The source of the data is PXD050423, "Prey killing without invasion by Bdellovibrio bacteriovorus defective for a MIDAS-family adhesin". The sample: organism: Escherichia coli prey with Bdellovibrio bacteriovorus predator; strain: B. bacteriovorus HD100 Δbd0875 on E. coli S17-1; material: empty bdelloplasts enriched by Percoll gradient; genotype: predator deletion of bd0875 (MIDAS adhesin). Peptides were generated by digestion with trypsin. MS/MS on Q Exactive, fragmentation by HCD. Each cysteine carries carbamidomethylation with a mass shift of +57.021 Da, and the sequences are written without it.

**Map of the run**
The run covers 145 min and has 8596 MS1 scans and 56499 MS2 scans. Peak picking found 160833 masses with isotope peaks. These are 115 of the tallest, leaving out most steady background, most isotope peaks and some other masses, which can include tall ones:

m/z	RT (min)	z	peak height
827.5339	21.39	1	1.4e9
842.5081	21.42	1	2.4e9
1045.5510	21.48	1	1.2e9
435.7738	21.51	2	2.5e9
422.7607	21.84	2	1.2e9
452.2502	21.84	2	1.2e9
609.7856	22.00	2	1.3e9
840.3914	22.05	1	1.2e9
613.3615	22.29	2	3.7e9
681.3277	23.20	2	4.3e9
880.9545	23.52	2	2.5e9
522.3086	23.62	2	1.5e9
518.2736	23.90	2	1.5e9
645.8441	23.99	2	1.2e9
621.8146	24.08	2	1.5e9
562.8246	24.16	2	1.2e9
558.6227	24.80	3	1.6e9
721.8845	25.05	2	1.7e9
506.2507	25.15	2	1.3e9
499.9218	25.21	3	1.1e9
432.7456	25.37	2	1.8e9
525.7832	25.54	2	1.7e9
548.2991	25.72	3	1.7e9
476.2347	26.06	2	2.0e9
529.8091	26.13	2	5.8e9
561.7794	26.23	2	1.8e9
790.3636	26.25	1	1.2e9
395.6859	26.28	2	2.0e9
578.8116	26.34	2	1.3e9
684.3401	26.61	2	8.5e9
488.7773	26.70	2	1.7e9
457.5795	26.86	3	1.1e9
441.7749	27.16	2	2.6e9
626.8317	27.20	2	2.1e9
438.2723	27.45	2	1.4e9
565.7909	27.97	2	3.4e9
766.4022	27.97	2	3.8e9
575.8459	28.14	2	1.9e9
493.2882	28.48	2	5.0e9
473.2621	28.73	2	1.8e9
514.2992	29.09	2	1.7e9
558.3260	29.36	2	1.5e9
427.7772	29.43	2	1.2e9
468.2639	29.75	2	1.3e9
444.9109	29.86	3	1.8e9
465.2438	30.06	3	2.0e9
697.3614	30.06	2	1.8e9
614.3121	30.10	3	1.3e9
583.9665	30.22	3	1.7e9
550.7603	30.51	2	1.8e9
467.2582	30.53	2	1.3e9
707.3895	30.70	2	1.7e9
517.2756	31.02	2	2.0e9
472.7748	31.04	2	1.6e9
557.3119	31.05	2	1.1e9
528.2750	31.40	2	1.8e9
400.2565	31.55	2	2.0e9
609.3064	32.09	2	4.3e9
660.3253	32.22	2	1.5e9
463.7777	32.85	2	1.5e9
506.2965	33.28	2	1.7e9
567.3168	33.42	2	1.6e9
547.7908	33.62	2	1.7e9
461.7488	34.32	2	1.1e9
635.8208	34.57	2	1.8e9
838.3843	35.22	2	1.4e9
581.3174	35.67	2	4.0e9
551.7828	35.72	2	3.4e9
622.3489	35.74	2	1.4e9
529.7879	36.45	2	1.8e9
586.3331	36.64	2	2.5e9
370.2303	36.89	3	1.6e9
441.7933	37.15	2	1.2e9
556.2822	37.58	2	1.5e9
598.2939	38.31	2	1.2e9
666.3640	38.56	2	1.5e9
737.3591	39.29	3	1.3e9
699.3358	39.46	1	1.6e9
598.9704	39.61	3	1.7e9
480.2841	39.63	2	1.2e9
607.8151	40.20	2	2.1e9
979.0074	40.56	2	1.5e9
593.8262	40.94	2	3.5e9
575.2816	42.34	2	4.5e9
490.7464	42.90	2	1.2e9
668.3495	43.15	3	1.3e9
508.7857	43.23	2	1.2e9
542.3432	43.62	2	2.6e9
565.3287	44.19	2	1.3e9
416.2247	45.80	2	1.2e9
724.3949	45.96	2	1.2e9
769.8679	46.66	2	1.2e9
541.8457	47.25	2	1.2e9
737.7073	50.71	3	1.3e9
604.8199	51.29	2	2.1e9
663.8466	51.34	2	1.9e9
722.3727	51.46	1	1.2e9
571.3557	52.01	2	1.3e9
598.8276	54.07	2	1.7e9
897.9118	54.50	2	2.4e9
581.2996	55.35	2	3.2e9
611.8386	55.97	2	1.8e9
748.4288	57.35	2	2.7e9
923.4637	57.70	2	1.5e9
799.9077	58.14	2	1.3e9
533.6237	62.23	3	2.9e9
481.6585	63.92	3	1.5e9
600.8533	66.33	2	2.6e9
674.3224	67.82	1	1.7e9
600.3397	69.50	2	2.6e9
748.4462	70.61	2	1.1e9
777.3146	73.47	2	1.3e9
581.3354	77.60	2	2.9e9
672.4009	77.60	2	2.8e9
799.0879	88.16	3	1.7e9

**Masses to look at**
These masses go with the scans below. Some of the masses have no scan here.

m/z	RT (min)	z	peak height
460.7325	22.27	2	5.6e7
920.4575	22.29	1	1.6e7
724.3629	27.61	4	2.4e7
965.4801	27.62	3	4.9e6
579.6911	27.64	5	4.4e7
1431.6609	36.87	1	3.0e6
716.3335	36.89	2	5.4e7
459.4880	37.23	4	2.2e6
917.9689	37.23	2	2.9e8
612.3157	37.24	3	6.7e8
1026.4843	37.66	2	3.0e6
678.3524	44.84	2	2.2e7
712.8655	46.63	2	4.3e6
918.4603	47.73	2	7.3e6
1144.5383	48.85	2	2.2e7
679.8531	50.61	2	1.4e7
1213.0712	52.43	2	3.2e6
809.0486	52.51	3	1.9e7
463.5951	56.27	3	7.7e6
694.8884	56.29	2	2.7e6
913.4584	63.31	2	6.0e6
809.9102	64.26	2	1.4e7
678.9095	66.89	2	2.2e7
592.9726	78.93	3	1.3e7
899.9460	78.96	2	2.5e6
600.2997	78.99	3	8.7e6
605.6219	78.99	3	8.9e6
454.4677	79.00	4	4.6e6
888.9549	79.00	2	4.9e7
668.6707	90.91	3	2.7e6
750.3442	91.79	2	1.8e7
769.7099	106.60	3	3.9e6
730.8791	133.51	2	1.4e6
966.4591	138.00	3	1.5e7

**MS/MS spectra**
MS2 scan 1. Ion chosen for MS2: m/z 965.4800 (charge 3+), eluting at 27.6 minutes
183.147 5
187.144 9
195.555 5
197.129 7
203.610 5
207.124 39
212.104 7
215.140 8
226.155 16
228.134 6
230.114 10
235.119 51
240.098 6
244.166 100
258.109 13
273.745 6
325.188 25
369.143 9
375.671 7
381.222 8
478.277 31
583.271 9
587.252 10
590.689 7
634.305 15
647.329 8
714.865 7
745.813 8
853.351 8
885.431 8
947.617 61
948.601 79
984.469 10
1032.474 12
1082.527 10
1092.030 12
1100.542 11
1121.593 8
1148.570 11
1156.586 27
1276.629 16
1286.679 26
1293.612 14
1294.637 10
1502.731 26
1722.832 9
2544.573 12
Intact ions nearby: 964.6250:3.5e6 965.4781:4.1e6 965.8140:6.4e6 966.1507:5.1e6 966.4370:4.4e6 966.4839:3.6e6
Interpretation: LTQEQLDNFRQEVHGNGLSSYPHPK - 90%
Peak identities: y2 (244.166), y3 (381.222), y4 (478.277), y11 (1156.586), y12 (1293.612), y12^2+ (647.329), y22^2+ (1276.629), b2 (215.140), b12 (1502.731), y2-18 (226.155), y10-17 (1082.527), b2-18 (197.129), b3-18 (325.188), b5-17 (583.271), a2 (187.144)

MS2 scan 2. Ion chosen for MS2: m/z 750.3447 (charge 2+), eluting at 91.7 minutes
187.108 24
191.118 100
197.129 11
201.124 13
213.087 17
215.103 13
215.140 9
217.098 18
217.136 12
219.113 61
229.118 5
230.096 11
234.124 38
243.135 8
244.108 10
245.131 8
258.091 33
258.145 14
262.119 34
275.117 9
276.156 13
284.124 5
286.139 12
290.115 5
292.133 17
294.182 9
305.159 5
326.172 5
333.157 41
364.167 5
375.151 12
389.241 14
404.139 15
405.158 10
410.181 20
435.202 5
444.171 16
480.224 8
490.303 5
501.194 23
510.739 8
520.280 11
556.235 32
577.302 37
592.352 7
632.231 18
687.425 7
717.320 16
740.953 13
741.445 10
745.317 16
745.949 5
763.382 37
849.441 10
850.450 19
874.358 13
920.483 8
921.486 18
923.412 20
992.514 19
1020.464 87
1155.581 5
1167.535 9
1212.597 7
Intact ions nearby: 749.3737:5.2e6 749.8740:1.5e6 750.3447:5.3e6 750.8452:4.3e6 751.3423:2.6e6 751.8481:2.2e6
Interpretation: AFNFPCWGMLEK - 99%
Peak identities: y2 (276.156), y3 (389.241), y4 (520.280), y5 (577.302), y6 (763.382), y7 (923.412), y8 (1020.464), y8^2+ (510.739), y9 (1167.535), b2 (219.113), b3 (333.157), b4 (480.224), y2-18 (258.145), a2 (191.118), a3 (305.159), LE-28 internal (215.140), FP-28 internal (217.136), PC-28 internal (230.096), FN-28 internal (234.124), LE internal (243.135), WG internal (244.108), FP internal (245.131), PC internal (258.091), FN internal (262.119), WGM internal (375.151), CWG internal (404.139), FPC internal (405.158), PCW internal (444.171), PCWG internal (501.194), PCWGM internal (632.231), PCWGML internal (745.317)

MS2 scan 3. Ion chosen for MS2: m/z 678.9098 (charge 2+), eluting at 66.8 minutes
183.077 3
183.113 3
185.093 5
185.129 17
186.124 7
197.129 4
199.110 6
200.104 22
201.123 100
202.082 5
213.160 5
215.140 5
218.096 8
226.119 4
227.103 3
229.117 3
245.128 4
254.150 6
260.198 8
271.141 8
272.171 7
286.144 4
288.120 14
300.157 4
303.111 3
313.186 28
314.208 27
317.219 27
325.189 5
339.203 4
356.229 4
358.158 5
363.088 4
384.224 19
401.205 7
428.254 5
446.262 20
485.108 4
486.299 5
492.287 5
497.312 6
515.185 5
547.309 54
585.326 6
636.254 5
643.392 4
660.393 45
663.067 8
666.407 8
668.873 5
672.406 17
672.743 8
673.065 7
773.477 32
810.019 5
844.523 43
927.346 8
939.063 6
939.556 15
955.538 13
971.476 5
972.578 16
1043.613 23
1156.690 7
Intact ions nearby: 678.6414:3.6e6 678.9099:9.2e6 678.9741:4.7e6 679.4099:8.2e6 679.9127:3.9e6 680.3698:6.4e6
Interpretation: TVLAQAIITEGLK - 99%
Peak identities: y2 (260.198), y3 (317.219), y4 (446.262), y5 (547.309), y6 (660.393), y7 (773.477), y8 (844.523), y9 (972.578), y10 (1043.613), y11 (1156.690), b2 (201.123), b3 (314.208), y4-18 (428.254), b2-18 (183.113), LA internal (185.129), IT-18 internal (197.129), AQ internal (200.104), VL internal (213.160), IT internal (215.140), AQA internal (271.141), TEG internal (288.120), EGL internal (300.157), LAQ internal (313.186), LAQA internal (384.224), ITEG internal (401.205)

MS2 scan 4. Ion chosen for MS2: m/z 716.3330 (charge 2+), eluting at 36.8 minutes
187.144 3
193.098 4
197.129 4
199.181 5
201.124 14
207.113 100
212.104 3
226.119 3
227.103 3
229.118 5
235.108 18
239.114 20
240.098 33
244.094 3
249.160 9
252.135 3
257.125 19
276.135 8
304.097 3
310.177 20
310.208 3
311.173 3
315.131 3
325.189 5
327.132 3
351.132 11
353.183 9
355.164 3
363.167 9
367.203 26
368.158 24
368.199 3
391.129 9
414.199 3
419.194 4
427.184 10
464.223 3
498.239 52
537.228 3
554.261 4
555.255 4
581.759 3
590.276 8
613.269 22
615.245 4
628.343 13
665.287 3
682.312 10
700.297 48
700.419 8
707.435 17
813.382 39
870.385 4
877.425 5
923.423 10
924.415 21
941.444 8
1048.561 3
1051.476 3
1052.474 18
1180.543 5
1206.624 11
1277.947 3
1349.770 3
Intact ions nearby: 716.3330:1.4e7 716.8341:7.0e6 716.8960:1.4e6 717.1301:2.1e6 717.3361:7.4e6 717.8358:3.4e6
Interpretation: SFQQQLSDMGYK - 99%
Peak identities: y2 (310.177), y3 (367.203), y4 (498.239), y5 (613.269), y6 (700.297), y7 (813.382), y8 (941.444), b2 (235.108), b3 (363.167), y8-18 (923.423), y8-17 (924.415), y9-17 (1052.474), y10-17 (1180.543), y10-18^2+ (590.276), a2 (207.113), LS internal (201.124), QQ internal (257.125), FQ internal (276.135), DMG internal (304.097), SDMG internal (391.129)

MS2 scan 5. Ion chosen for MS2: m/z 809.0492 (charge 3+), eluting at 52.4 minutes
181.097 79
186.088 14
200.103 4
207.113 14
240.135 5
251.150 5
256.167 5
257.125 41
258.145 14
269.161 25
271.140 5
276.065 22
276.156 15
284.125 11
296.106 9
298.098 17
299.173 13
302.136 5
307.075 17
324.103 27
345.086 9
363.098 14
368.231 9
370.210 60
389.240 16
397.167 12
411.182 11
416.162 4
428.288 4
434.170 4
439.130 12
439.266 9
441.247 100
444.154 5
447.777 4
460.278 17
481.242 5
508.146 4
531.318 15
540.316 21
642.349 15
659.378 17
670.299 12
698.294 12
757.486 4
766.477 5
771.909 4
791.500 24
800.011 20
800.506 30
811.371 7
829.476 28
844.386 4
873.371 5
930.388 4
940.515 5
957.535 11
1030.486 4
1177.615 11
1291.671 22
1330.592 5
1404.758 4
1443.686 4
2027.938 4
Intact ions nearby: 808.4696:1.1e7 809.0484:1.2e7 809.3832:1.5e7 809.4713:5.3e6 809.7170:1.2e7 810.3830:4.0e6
Interpretation: YCDSVVCHINGYQGIQAALEK - 99%
Peak identities: y2 (276.156), y3 (389.240), y4 (460.278), y5 (531.318), y6 (659.378), y8 (829.476), y9 (957.535), y11 (1177.615), y12 (1291.671), y13 (1404.758), b2 (324.103), b3 (439.130), y2-18 (258.145), y6-17 (642.349), y9-17 (940.515), b4-18 (508.146), a2 (296.106), AAL internal (256.167), QAA internal (271.140), DSV-18 internal (284.125), QGI internal (299.173), DSV internal (302.136), CDS-18 internal (345.086), CDS internal (363.098), GIQA internal (370.210), VCH internal (397.167), CHI internal (411.182)

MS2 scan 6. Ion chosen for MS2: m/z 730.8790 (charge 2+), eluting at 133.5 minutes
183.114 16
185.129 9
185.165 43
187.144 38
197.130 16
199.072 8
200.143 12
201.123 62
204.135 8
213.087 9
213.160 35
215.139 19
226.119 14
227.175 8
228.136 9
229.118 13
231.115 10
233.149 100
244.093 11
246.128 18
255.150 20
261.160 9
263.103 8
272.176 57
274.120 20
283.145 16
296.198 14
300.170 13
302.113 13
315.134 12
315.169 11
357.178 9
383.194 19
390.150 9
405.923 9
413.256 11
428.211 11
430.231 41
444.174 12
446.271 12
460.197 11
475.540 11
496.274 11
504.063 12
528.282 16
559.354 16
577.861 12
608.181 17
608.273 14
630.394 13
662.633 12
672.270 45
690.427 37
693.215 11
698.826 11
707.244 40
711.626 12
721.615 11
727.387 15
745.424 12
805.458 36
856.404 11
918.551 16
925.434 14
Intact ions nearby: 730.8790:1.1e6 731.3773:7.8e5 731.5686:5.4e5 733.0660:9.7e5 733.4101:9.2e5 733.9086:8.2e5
Interpretation: WLLDQAECIVTL - 99%
Peak identities: y2 (233.149), b2 (300.170), b3 (413.256), b4 (528.282), b6 (727.387), b7 (856.404), y2-18 (215.139), a2 (272.176), LDQ internal (357.178), LDQA internal (428.211), DQAE internal (444.174)

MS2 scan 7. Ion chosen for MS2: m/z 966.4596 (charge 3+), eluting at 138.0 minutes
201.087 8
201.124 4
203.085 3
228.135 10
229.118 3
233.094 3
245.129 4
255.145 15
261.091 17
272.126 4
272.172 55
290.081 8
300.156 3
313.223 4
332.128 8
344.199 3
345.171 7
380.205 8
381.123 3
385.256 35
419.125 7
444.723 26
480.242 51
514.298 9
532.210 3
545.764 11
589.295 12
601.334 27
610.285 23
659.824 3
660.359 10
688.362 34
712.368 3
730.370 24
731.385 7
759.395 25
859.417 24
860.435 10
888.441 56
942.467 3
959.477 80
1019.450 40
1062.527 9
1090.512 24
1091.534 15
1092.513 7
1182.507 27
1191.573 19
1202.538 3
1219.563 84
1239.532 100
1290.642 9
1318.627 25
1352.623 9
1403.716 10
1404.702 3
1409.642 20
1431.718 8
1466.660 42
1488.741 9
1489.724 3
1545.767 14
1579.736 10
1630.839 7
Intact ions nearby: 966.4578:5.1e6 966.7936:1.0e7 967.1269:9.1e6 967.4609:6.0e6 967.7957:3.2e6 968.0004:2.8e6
Interpretation: RGMPFVAEAMEVLGGIGYCEESELPR - 99%
Peak identities: y2 (272.172), y3 (385.256), y4 (514.298), y5 (601.334), y6 (730.370), y7 (859.417), y8 (1019.450), y9 (1182.507), y10 (1239.532), y11 (1352.623), y12 (1409.642), y13 (1466.660), y14 (1579.736), b3 (345.171), b5 (589.295), b6 (688.362), b7 (759.395), b7^2+ (380.205), b8 (888.441), b8^2+ (444.723), b9 (959.477), b9^2+ (480.242), b10 (1090.512), b10^2+ (545.764), b11 (1219.563), b11^2+ (610.285), b12 (1318.627), b12^2+ (659.824), b13 (1431.718), b14 (1488.741), b15 (1545.767), y2-17 (255.145), y6-18 (712.368), b11-17 (1202.538), a10 (1062.527), a11 (1191.573), a12 (1290.642), a13 (1403.716), AE internal (201.087), EV-28 internal (201.124), AM internal (203.085), LGG internal (228.135), EV internal (229.118), ME-28 internal (233.094), PF internal (245.129), ME internal (261.091), AEA internal (272.126), CE internal (290.081), VAE internal (300.156), EAM internal (332.128), PFV internal (344.199), GYC internal (381.123), CEE internal (419.125)

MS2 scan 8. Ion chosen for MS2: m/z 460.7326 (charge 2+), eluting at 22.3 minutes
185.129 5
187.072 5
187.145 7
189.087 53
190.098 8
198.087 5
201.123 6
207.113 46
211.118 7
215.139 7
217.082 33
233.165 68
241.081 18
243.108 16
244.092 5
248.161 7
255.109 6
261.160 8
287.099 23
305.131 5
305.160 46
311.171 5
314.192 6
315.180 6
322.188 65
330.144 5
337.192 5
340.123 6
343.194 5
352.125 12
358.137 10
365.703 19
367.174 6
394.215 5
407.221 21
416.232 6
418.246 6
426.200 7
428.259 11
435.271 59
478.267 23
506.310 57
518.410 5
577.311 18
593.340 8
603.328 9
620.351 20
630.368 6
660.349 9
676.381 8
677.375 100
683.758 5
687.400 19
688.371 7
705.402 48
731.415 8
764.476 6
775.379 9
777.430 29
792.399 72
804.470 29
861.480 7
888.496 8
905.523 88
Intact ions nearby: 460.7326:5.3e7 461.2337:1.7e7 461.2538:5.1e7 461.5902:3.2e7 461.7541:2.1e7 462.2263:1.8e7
Interpretation: GADGNALFR - 99%
Peak identities: y2 (322.188), y3 (435.271), y4 (506.310), y5 (620.351), y6 (677.375), y7 (792.399), b3 (244.092), y2-17 (305.160), y3-17 (418.246), y5-17 (603.328), y6-17 (660.349), y7-17 (775.379), GNA internal (243.108), DGN internal (287.099), ADGN internal (358.137)

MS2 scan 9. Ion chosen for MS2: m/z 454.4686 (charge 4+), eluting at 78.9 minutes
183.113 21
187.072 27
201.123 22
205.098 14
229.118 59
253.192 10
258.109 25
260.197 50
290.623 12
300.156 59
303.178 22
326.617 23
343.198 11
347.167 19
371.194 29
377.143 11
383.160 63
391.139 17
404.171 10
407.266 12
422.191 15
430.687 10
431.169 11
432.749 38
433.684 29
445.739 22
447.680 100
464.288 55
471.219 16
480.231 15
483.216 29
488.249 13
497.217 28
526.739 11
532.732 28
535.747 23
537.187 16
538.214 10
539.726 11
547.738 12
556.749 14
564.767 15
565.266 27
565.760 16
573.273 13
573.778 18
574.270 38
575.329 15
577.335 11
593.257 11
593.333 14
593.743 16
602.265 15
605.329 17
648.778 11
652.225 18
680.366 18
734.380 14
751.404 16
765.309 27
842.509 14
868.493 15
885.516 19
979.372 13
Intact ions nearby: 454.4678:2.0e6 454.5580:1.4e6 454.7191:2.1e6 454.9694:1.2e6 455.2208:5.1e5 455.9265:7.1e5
Interpretation: LDAALQDEVAASEGFLK, carrying a calcium ion in place of two protons (+37.947 Da) at an undetermined site - 90%
Peak identities: y2 (260.197), y3 (407.266), y4 (464.288), y5 (593.333), y6 (680.366), y7 (751.404), y11^2+ (602.265), b2 (229.118), b3 (300.156), b4 (371.194), b7 (765.309), y7-17 (734.380), y11-18^2+ (593.257), a2 (201.123), a4 (343.198), DAA internal (258.109)

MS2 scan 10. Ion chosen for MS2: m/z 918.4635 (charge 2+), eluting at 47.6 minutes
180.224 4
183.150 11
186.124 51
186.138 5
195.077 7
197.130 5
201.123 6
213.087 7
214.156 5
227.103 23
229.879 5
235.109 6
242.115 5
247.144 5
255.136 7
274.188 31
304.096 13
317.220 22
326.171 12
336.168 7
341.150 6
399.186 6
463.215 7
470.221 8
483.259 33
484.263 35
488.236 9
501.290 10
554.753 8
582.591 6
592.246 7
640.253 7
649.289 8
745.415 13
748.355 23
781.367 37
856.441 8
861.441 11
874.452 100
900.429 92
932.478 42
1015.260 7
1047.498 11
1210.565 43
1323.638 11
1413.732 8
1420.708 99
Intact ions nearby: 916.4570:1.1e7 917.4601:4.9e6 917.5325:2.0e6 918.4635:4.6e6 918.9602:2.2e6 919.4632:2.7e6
Interpretation: ETGKPIYN[Deamidated]AIVWQCR - 99%
Peak identities: y3 (463.215), y4 (649.289), y5 (748.355), y6 (861.441), y7 (932.478), y8 (1047.498), y9 (1210.565), y10 (1323.638), y11 (1420.708), b9^2+ (488.236), b2-18 (213.087), b4-17 (399.186)

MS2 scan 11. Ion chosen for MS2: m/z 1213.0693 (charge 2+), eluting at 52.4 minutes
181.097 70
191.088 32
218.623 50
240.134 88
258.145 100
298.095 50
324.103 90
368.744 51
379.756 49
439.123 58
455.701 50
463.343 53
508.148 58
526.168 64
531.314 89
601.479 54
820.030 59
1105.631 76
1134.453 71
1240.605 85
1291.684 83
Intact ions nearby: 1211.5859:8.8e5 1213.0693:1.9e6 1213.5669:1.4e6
Same neutral mass as scan 5, in a different charge state and at about the same time. Recurring here: that scan's b2, b3, y5 and y12.
Interpretation: YCDSVVCHINGYQGIQAALEK - 90%
Peak identities: y5 (531.314), y12 (1291.684), b2 (324.103), b3 (439.123), b4 (526.168), b9 (1134.453), y2-18 (258.145), b4-18 (508.148), CH internal (298.095)

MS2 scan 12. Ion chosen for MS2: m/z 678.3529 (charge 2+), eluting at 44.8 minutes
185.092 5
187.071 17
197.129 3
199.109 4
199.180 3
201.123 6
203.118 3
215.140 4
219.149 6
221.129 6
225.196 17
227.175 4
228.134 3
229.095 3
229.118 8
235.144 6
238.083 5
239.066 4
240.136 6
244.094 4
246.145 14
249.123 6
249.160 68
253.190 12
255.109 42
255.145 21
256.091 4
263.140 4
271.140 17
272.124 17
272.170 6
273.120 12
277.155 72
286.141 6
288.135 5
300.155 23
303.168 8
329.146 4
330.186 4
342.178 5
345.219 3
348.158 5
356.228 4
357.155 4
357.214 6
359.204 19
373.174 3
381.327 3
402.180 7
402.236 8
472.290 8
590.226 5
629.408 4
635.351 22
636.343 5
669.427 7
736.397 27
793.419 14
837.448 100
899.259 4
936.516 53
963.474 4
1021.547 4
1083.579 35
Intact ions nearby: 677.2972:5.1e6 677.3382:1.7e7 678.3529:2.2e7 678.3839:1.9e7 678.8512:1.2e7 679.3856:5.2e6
Interpretation: NGTFVTTYLSPR - 99%
Peak identities: y2 (272.170), y3 (359.204), y4 (472.290), y5 (635.351), y6 (736.397), y7 (837.448), y8 (936.516), y9 (1083.579), b3 (273.120), y2-17 (255.145), y3-17 (342.178), b3-18 (255.109), b3-17 (256.091), b4-18 (402.180), SP internal (185.092), VT internal (201.123), TF-28 internal (221.129), TF internal (249.123), YL-28 internal (249.160), YL internal (277.155)

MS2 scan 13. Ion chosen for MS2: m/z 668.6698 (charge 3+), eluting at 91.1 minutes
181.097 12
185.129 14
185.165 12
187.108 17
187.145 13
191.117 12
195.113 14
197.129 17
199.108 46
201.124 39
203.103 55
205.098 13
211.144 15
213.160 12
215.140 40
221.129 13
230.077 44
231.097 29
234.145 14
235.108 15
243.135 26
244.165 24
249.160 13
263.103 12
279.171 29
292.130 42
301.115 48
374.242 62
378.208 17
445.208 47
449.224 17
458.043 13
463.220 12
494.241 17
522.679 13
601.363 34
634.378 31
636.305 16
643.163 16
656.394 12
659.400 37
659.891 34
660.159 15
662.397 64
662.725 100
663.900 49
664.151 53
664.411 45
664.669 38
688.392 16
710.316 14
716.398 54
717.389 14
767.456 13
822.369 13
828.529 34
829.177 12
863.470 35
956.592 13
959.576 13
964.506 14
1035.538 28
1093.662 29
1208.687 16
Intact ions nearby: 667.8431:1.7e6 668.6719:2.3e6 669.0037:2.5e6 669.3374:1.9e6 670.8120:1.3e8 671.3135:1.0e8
Interpretation: TEPTYTLYATFDNIGGLK - 90%
Peak identities: y4 (374.242), y5^2+ (244.165), y6 (601.363), y7 (716.398), y8 (863.470), y9 (964.506), y10 (1035.538), b2 (231.097), a2 (203.103)

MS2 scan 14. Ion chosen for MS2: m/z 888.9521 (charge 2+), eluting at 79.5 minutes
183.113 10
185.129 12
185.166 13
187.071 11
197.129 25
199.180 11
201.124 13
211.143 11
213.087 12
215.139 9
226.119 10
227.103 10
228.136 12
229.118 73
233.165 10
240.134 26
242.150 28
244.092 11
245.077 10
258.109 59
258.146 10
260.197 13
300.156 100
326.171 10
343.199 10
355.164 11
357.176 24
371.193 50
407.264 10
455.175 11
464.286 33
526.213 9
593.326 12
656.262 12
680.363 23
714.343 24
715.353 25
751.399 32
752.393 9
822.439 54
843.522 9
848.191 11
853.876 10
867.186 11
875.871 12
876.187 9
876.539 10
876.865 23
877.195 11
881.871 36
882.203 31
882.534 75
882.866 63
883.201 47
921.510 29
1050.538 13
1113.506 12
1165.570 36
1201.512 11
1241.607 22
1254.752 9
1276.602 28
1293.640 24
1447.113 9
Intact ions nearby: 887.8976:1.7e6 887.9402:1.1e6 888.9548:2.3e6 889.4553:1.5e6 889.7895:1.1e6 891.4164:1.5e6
Compared with scan 9, this peptide measures about 37.96 Da lighter. The peaks in common include scan 9's b3, b4, y2, y3, y4, y5, y6 and y7.
Interpretation: LDAALQDEVAASEGFLK - 99%
Peak identities: y2 (260.197), y3 (407.264), y4 (464.286), y5 (593.326), y6 (680.363), y7 (751.399), y8 (822.439), y9 (921.510), y10 (1050.538), y11 (1165.570), y12 (1293.640), b2 (229.118), b3 (300.156), b4 (371.193), y12-17 (1276.602), a2 (201.124), a4 (343.199), VAA internal (242.150), DAA internal (258.109), LQD internal (357.176)

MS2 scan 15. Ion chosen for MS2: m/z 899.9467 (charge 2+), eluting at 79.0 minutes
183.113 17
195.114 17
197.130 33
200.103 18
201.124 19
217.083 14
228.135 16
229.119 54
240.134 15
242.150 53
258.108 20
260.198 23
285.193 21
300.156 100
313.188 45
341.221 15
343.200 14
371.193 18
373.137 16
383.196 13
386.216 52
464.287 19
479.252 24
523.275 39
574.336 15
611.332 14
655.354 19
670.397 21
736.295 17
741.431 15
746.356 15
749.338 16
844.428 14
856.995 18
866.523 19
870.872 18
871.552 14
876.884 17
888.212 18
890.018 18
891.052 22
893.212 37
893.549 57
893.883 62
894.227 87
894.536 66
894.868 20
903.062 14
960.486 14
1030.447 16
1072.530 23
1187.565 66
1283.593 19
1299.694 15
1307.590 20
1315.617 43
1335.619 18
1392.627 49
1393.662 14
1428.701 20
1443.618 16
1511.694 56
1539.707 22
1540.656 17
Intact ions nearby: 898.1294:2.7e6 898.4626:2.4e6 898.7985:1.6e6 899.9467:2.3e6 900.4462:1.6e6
Compared with scan 14, this peptide measures about 21.99 Da heavier. Recurring here: that scan's b2, b3, b4, y2 and y4. Moved by the same mass: scan 14's y10 to 1072.530, y11 to 1187.565, y12 to 1315.617.
Interpretation: LDAALQDEVAASEGFLK with a sodium ion in place of a proton (+21.982 Da) (unlocalised) - 90%
Peak identities: y2 (260.198), y4 (464.287), y10 (1072.530), y11 (1187.565), y12 (1315.617), y13 (1428.701), b2 (229.119), b3 (300.156), b4 (371.193), b14 (1392.627), b15 (1539.707), a2 (201.124), a4 (343.200), a15 (1511.694), VAA internal (242.150), DAA internal (258.108), ALQ internal (313.188), QDE internal (373.137)

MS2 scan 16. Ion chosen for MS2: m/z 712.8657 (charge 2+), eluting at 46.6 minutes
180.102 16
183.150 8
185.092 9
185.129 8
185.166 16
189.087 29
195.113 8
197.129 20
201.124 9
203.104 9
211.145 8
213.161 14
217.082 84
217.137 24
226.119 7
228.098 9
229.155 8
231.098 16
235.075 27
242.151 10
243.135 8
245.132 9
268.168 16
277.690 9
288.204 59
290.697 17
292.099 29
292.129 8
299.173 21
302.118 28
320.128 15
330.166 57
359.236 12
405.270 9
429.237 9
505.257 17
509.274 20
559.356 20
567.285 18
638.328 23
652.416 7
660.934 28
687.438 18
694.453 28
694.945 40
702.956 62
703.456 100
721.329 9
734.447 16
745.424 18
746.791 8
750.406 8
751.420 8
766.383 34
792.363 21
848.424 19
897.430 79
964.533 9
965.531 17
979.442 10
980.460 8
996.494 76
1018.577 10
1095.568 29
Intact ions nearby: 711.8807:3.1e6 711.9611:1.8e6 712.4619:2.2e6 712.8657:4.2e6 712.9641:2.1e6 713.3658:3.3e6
Interpretation: SELVVMQASGFTR - 99%
Peak identities: y5 (567.285), y6 (638.328), y7 (766.383), y8 (897.430), y9 (996.494), y10 (1095.568), b2 (217.082), b3 (330.166), b4 (429.237), a2 (189.087), SGF internal (292.129)

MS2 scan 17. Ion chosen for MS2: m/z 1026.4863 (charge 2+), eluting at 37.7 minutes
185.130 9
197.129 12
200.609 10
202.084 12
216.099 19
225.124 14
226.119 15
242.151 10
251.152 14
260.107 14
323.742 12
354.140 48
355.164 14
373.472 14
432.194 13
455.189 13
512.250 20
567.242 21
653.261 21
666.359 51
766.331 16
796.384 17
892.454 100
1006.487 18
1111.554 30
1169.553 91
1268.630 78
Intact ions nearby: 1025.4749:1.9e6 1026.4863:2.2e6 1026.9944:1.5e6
Interpretation: SEHTDTLVYNPEGALSYR - 90%
Peak identities: y6 (666.359), y8 (892.454), y9 (1006.487), y10 (1169.553), y11 (1268.630), b3 (354.140), b4 (455.189), b6-18 (653.261), b7-18 (766.331), AL internal (185.130), GAL internal (242.151), PEGA internal (355.164)

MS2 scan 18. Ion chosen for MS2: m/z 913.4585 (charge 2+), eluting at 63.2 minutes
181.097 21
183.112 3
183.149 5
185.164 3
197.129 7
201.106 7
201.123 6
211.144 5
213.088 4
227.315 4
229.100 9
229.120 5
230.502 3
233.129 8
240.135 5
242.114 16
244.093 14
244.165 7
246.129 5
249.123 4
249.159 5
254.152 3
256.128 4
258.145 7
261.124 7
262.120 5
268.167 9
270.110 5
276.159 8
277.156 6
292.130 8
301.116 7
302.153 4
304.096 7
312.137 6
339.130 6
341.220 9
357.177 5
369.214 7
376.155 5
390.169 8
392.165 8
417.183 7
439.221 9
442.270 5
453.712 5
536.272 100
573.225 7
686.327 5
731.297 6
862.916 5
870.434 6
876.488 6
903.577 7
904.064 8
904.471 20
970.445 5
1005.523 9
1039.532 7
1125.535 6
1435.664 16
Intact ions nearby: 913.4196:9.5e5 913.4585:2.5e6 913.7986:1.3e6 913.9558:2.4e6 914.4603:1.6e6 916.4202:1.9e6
Interpretation: YQDGMLITPTGIPYEK - 90%
Peak identities: y2 (276.159), y3 (439.221), y4 (536.272), y8 (904.471), y9 (1005.523), b2 (292.130), y2-18 (258.145), PTG internal (256.128), GIP internal (268.167), QDG internal (301.116), GML internal (302.153), DGM internal (304.096), TPTG internal (357.177), PTGI internal (369.214), PYE internal (390.169), DGML internal (417.183)

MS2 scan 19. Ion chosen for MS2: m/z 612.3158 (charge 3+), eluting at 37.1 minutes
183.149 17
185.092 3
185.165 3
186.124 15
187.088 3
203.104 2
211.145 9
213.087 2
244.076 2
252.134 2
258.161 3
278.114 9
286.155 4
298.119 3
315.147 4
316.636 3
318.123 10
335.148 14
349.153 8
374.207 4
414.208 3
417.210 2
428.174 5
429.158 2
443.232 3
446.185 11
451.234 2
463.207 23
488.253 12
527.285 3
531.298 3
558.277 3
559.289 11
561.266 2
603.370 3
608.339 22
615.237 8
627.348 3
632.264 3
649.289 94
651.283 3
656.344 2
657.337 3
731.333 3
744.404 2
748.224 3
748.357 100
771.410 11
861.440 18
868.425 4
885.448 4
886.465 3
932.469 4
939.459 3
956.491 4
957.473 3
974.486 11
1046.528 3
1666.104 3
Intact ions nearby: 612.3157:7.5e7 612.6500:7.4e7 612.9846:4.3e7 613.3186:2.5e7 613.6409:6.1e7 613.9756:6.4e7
Against scan 10, the neutral mass is about 0.99 Da lighter. Recurring here: that scan's y3, y4, y5, y6 and y7. Moved by the same mass: scan 10's y8 to 1046.528.
Interpretation: ETGKPIYNAIVWQCR - 99%
Peak identities: y2 (335.148), y3 (463.207), y4 (649.289), y5 (748.357), y6 (861.440), y7 (932.469), y8 (1046.528), b9 (974.486), y2-17 (318.123), y3-17 (446.185), y4-17 (632.264), y4-17^2+ (316.636), y5-17 (731.333), b2-18 (213.087), b6-18 (608.339), b7-18 (771.410), b8-18 (885.448), b8-18^2+ (443.232), b9-18 (956.491), b9-17 (957.473), a2 (203.104), PI-28 internal (183.149), GK internal (186.124), PI internal (211.145), VW-28 internal (258.161), YN internal (278.114), VW internal (286.155), WQ internal (315.147), YNA internal (349.153), PIY internal (374.207), PIYN internal (488.253), PIYNA internal (559.289)

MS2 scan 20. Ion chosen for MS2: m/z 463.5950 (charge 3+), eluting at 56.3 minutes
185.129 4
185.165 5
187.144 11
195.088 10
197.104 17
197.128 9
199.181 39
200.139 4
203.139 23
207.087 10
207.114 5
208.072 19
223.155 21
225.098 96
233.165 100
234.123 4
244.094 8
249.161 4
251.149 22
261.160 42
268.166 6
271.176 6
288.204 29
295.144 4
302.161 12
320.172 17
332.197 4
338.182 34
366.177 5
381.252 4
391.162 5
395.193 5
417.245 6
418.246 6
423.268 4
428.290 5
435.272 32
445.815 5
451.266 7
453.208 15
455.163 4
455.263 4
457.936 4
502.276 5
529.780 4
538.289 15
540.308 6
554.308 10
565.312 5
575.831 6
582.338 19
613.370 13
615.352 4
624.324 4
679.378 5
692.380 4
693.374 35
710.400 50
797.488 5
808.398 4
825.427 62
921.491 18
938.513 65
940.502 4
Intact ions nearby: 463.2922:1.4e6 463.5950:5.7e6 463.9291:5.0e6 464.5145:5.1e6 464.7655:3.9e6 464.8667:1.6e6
Interpretation: IISHIDQFFIR - 99%
Peak identities: y2 (288.204), y3 (435.272), y4 (582.338), y5 (710.400), y6 (825.427), y7 (938.513), y8^2+ (538.289), b4 (451.266), b6 (679.378), y2-17 (271.176), y3-17 (418.246), y4-17 (565.312), y5-17 (693.374), y6-17 (808.398), y7-17 (921.491), y8-17^2+ (529.780), a2 (199.181), ISH-18 internal (320.172), ISH internal (338.182), HID internal (366.177), DQF internal (391.162), SHID internal (453.208)

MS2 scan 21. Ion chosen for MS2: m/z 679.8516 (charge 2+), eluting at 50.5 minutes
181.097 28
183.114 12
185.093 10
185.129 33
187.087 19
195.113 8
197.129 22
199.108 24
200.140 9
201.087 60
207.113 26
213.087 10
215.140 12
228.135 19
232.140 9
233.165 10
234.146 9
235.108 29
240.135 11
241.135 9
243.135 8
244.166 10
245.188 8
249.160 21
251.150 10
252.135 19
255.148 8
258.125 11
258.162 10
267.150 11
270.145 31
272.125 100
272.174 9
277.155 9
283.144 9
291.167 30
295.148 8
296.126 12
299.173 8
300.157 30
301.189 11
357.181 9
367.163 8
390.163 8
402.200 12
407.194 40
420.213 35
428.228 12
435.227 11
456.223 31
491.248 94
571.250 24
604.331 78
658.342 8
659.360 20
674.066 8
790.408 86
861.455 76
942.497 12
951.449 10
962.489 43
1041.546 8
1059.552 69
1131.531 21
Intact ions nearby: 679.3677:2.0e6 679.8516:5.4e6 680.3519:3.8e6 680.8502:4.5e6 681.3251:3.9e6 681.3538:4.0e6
Interpretation: IADPTAWIAEGSK - 99%
Peak identities: y2 (234.146), y3 (291.167), y4 (420.213), y5 (491.248), y6 (604.331), y7 (790.408), y8 (861.455), y10 (1059.552), b2 (185.129), b3 (300.157), y4-18 (402.200), y10-18 (1041.546), PT-18 internal (181.097), DP-28 internal (185.093), PT internal (199.108), AE internal (201.087), DP internal (213.087), PTA-18 internal (252.135), AW internal (258.125), PTA internal (270.145), PTAW internal (456.223)

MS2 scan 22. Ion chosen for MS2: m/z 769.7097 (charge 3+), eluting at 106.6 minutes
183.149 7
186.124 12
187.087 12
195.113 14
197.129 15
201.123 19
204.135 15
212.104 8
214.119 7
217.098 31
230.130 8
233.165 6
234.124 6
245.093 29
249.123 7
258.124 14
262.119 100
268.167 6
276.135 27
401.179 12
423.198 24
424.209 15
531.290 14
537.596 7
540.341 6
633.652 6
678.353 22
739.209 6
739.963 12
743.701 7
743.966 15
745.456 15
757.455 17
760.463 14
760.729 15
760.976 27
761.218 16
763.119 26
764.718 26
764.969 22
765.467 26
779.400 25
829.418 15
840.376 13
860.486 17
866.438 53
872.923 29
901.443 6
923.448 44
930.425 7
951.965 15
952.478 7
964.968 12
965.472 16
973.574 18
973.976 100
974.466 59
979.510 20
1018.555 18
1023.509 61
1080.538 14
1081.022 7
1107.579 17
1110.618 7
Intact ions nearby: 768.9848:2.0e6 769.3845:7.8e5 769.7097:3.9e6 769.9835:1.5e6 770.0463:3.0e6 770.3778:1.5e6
Interpretation: FNVTTSAQSIEQLSTFLNER, carrying a sodium ion in place of a proton (+21.982 Da) at an undetermined site - 90%
Peak identities: y4 (531.290), y5 (678.353), y6 (779.400), y7 (866.438), y8 (979.510), y9 (1107.579), y14^2+ (829.418), y15^2+ (872.923), y16^2+ (923.448), y17^2+ (973.976), y18^2+ (1023.509), y19^2+ (1080.538), b2 (262.119), y3-17 (401.179), y17-18^2+ (964.968), y17-17^2+ (965.472), b2-17 (245.093), a2 (234.124), NV-28 internal (186.124), VT internal (201.123), NV internal (214.119), TF internal (249.123)

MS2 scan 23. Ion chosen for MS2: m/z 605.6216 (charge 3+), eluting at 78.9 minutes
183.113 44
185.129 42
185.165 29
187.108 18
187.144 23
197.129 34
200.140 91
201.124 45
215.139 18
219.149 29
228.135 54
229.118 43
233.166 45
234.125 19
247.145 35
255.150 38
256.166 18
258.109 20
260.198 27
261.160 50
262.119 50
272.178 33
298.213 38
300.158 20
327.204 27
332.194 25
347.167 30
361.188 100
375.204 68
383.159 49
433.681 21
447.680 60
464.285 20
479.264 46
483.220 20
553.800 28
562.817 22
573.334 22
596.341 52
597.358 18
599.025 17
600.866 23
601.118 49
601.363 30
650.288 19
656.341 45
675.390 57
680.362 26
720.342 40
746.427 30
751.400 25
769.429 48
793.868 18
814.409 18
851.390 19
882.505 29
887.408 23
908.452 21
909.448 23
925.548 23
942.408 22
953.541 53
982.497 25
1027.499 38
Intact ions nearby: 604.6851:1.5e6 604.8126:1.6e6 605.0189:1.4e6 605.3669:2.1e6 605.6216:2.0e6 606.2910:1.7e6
Interpretation: LDAALQDEVAASEGFLK and a calcium ion in place of two protons (+37.947 Da), position not fixed by the fragments - 40%; alternatively something unlisted - 60%
Peak identities: y2 (260.198), y4 (464.285), y6 (680.362), y7 (751.400), y15^2+ (793.868), y16^2+ (851.390), b2 (229.118), b3 (300.158), a2 (201.124)

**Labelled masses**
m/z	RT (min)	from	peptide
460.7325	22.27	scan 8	GADGNALFR
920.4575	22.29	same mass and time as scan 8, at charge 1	GADGNALFR
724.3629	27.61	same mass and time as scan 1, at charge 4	LTQEQLDNFRQEVHGNGLSSYPHPK
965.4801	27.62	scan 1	LTQEQLDNFRQEVHGNGLSSYPHPK
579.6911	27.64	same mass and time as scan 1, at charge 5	LTQEQLDNFRQEVHGNGLSSYPHPK
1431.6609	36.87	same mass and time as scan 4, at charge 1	SFQQQLSDMGYK
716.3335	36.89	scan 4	SFQQQLSDMGYK
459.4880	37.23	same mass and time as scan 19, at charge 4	ETGKPIYNAIVWQCR
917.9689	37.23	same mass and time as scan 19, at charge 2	ETGKPIYNAIVWQCR
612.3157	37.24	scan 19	ETGKPIYNAIVWQCR
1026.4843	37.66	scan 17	SEHTDTLVYNPEGALSYR
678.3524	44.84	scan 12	NGTFVTTYLSPR
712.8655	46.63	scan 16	SELVVMQASGFTR
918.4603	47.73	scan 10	ETGKPIYN[Deamidated]AIVWQCR
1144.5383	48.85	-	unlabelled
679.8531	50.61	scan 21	IADPTAWIAEGSK
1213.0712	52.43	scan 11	YCDSVVCHINGYQGIQAALEK
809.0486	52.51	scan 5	YCDSVVCHINGYQGIQAALEK
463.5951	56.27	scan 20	IISHIDQFFIR
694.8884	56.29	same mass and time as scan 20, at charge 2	IISHIDQFFIR
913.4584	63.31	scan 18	YQDGMLITPTGIPYEK
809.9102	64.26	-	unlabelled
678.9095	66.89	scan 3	TVLAQAIITEGLK
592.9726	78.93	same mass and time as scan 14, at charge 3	LDAALQDEVAASEGFLK
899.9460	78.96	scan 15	LDAALQDEVAASEGFLK and a sodium ion in place of a proton (+21.982 Da), position not fixed by the fragments
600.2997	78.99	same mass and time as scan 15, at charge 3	LDAALQDEVAASEGFLK plus a sodium ion in place of a proton (+21.982 Da), site not determined
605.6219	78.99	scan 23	LDAALQDEVAASEGFLK with a calcium ion in place of two protons (+37.947 Da); the site is not settled (only a guess)
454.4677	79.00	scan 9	LDAALQDEVAASEGFLK with a calcium ion in place of two protons (+37.947 Da) (unlocalised)
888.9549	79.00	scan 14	LDAALQDEVAASEGFLK
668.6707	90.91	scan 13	TEPTYTLYATFDNIGGLK
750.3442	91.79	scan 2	AFNFPCWGMLEK
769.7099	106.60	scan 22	FNVTTSAQSIEQLSTFLNER with a sodium ion in place of a proton (+21.982 Da); the site is not settled
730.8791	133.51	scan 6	WLLDQAECIVTL
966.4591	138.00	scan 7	RGMPFVAEAMEVLGGIGYCEESELPR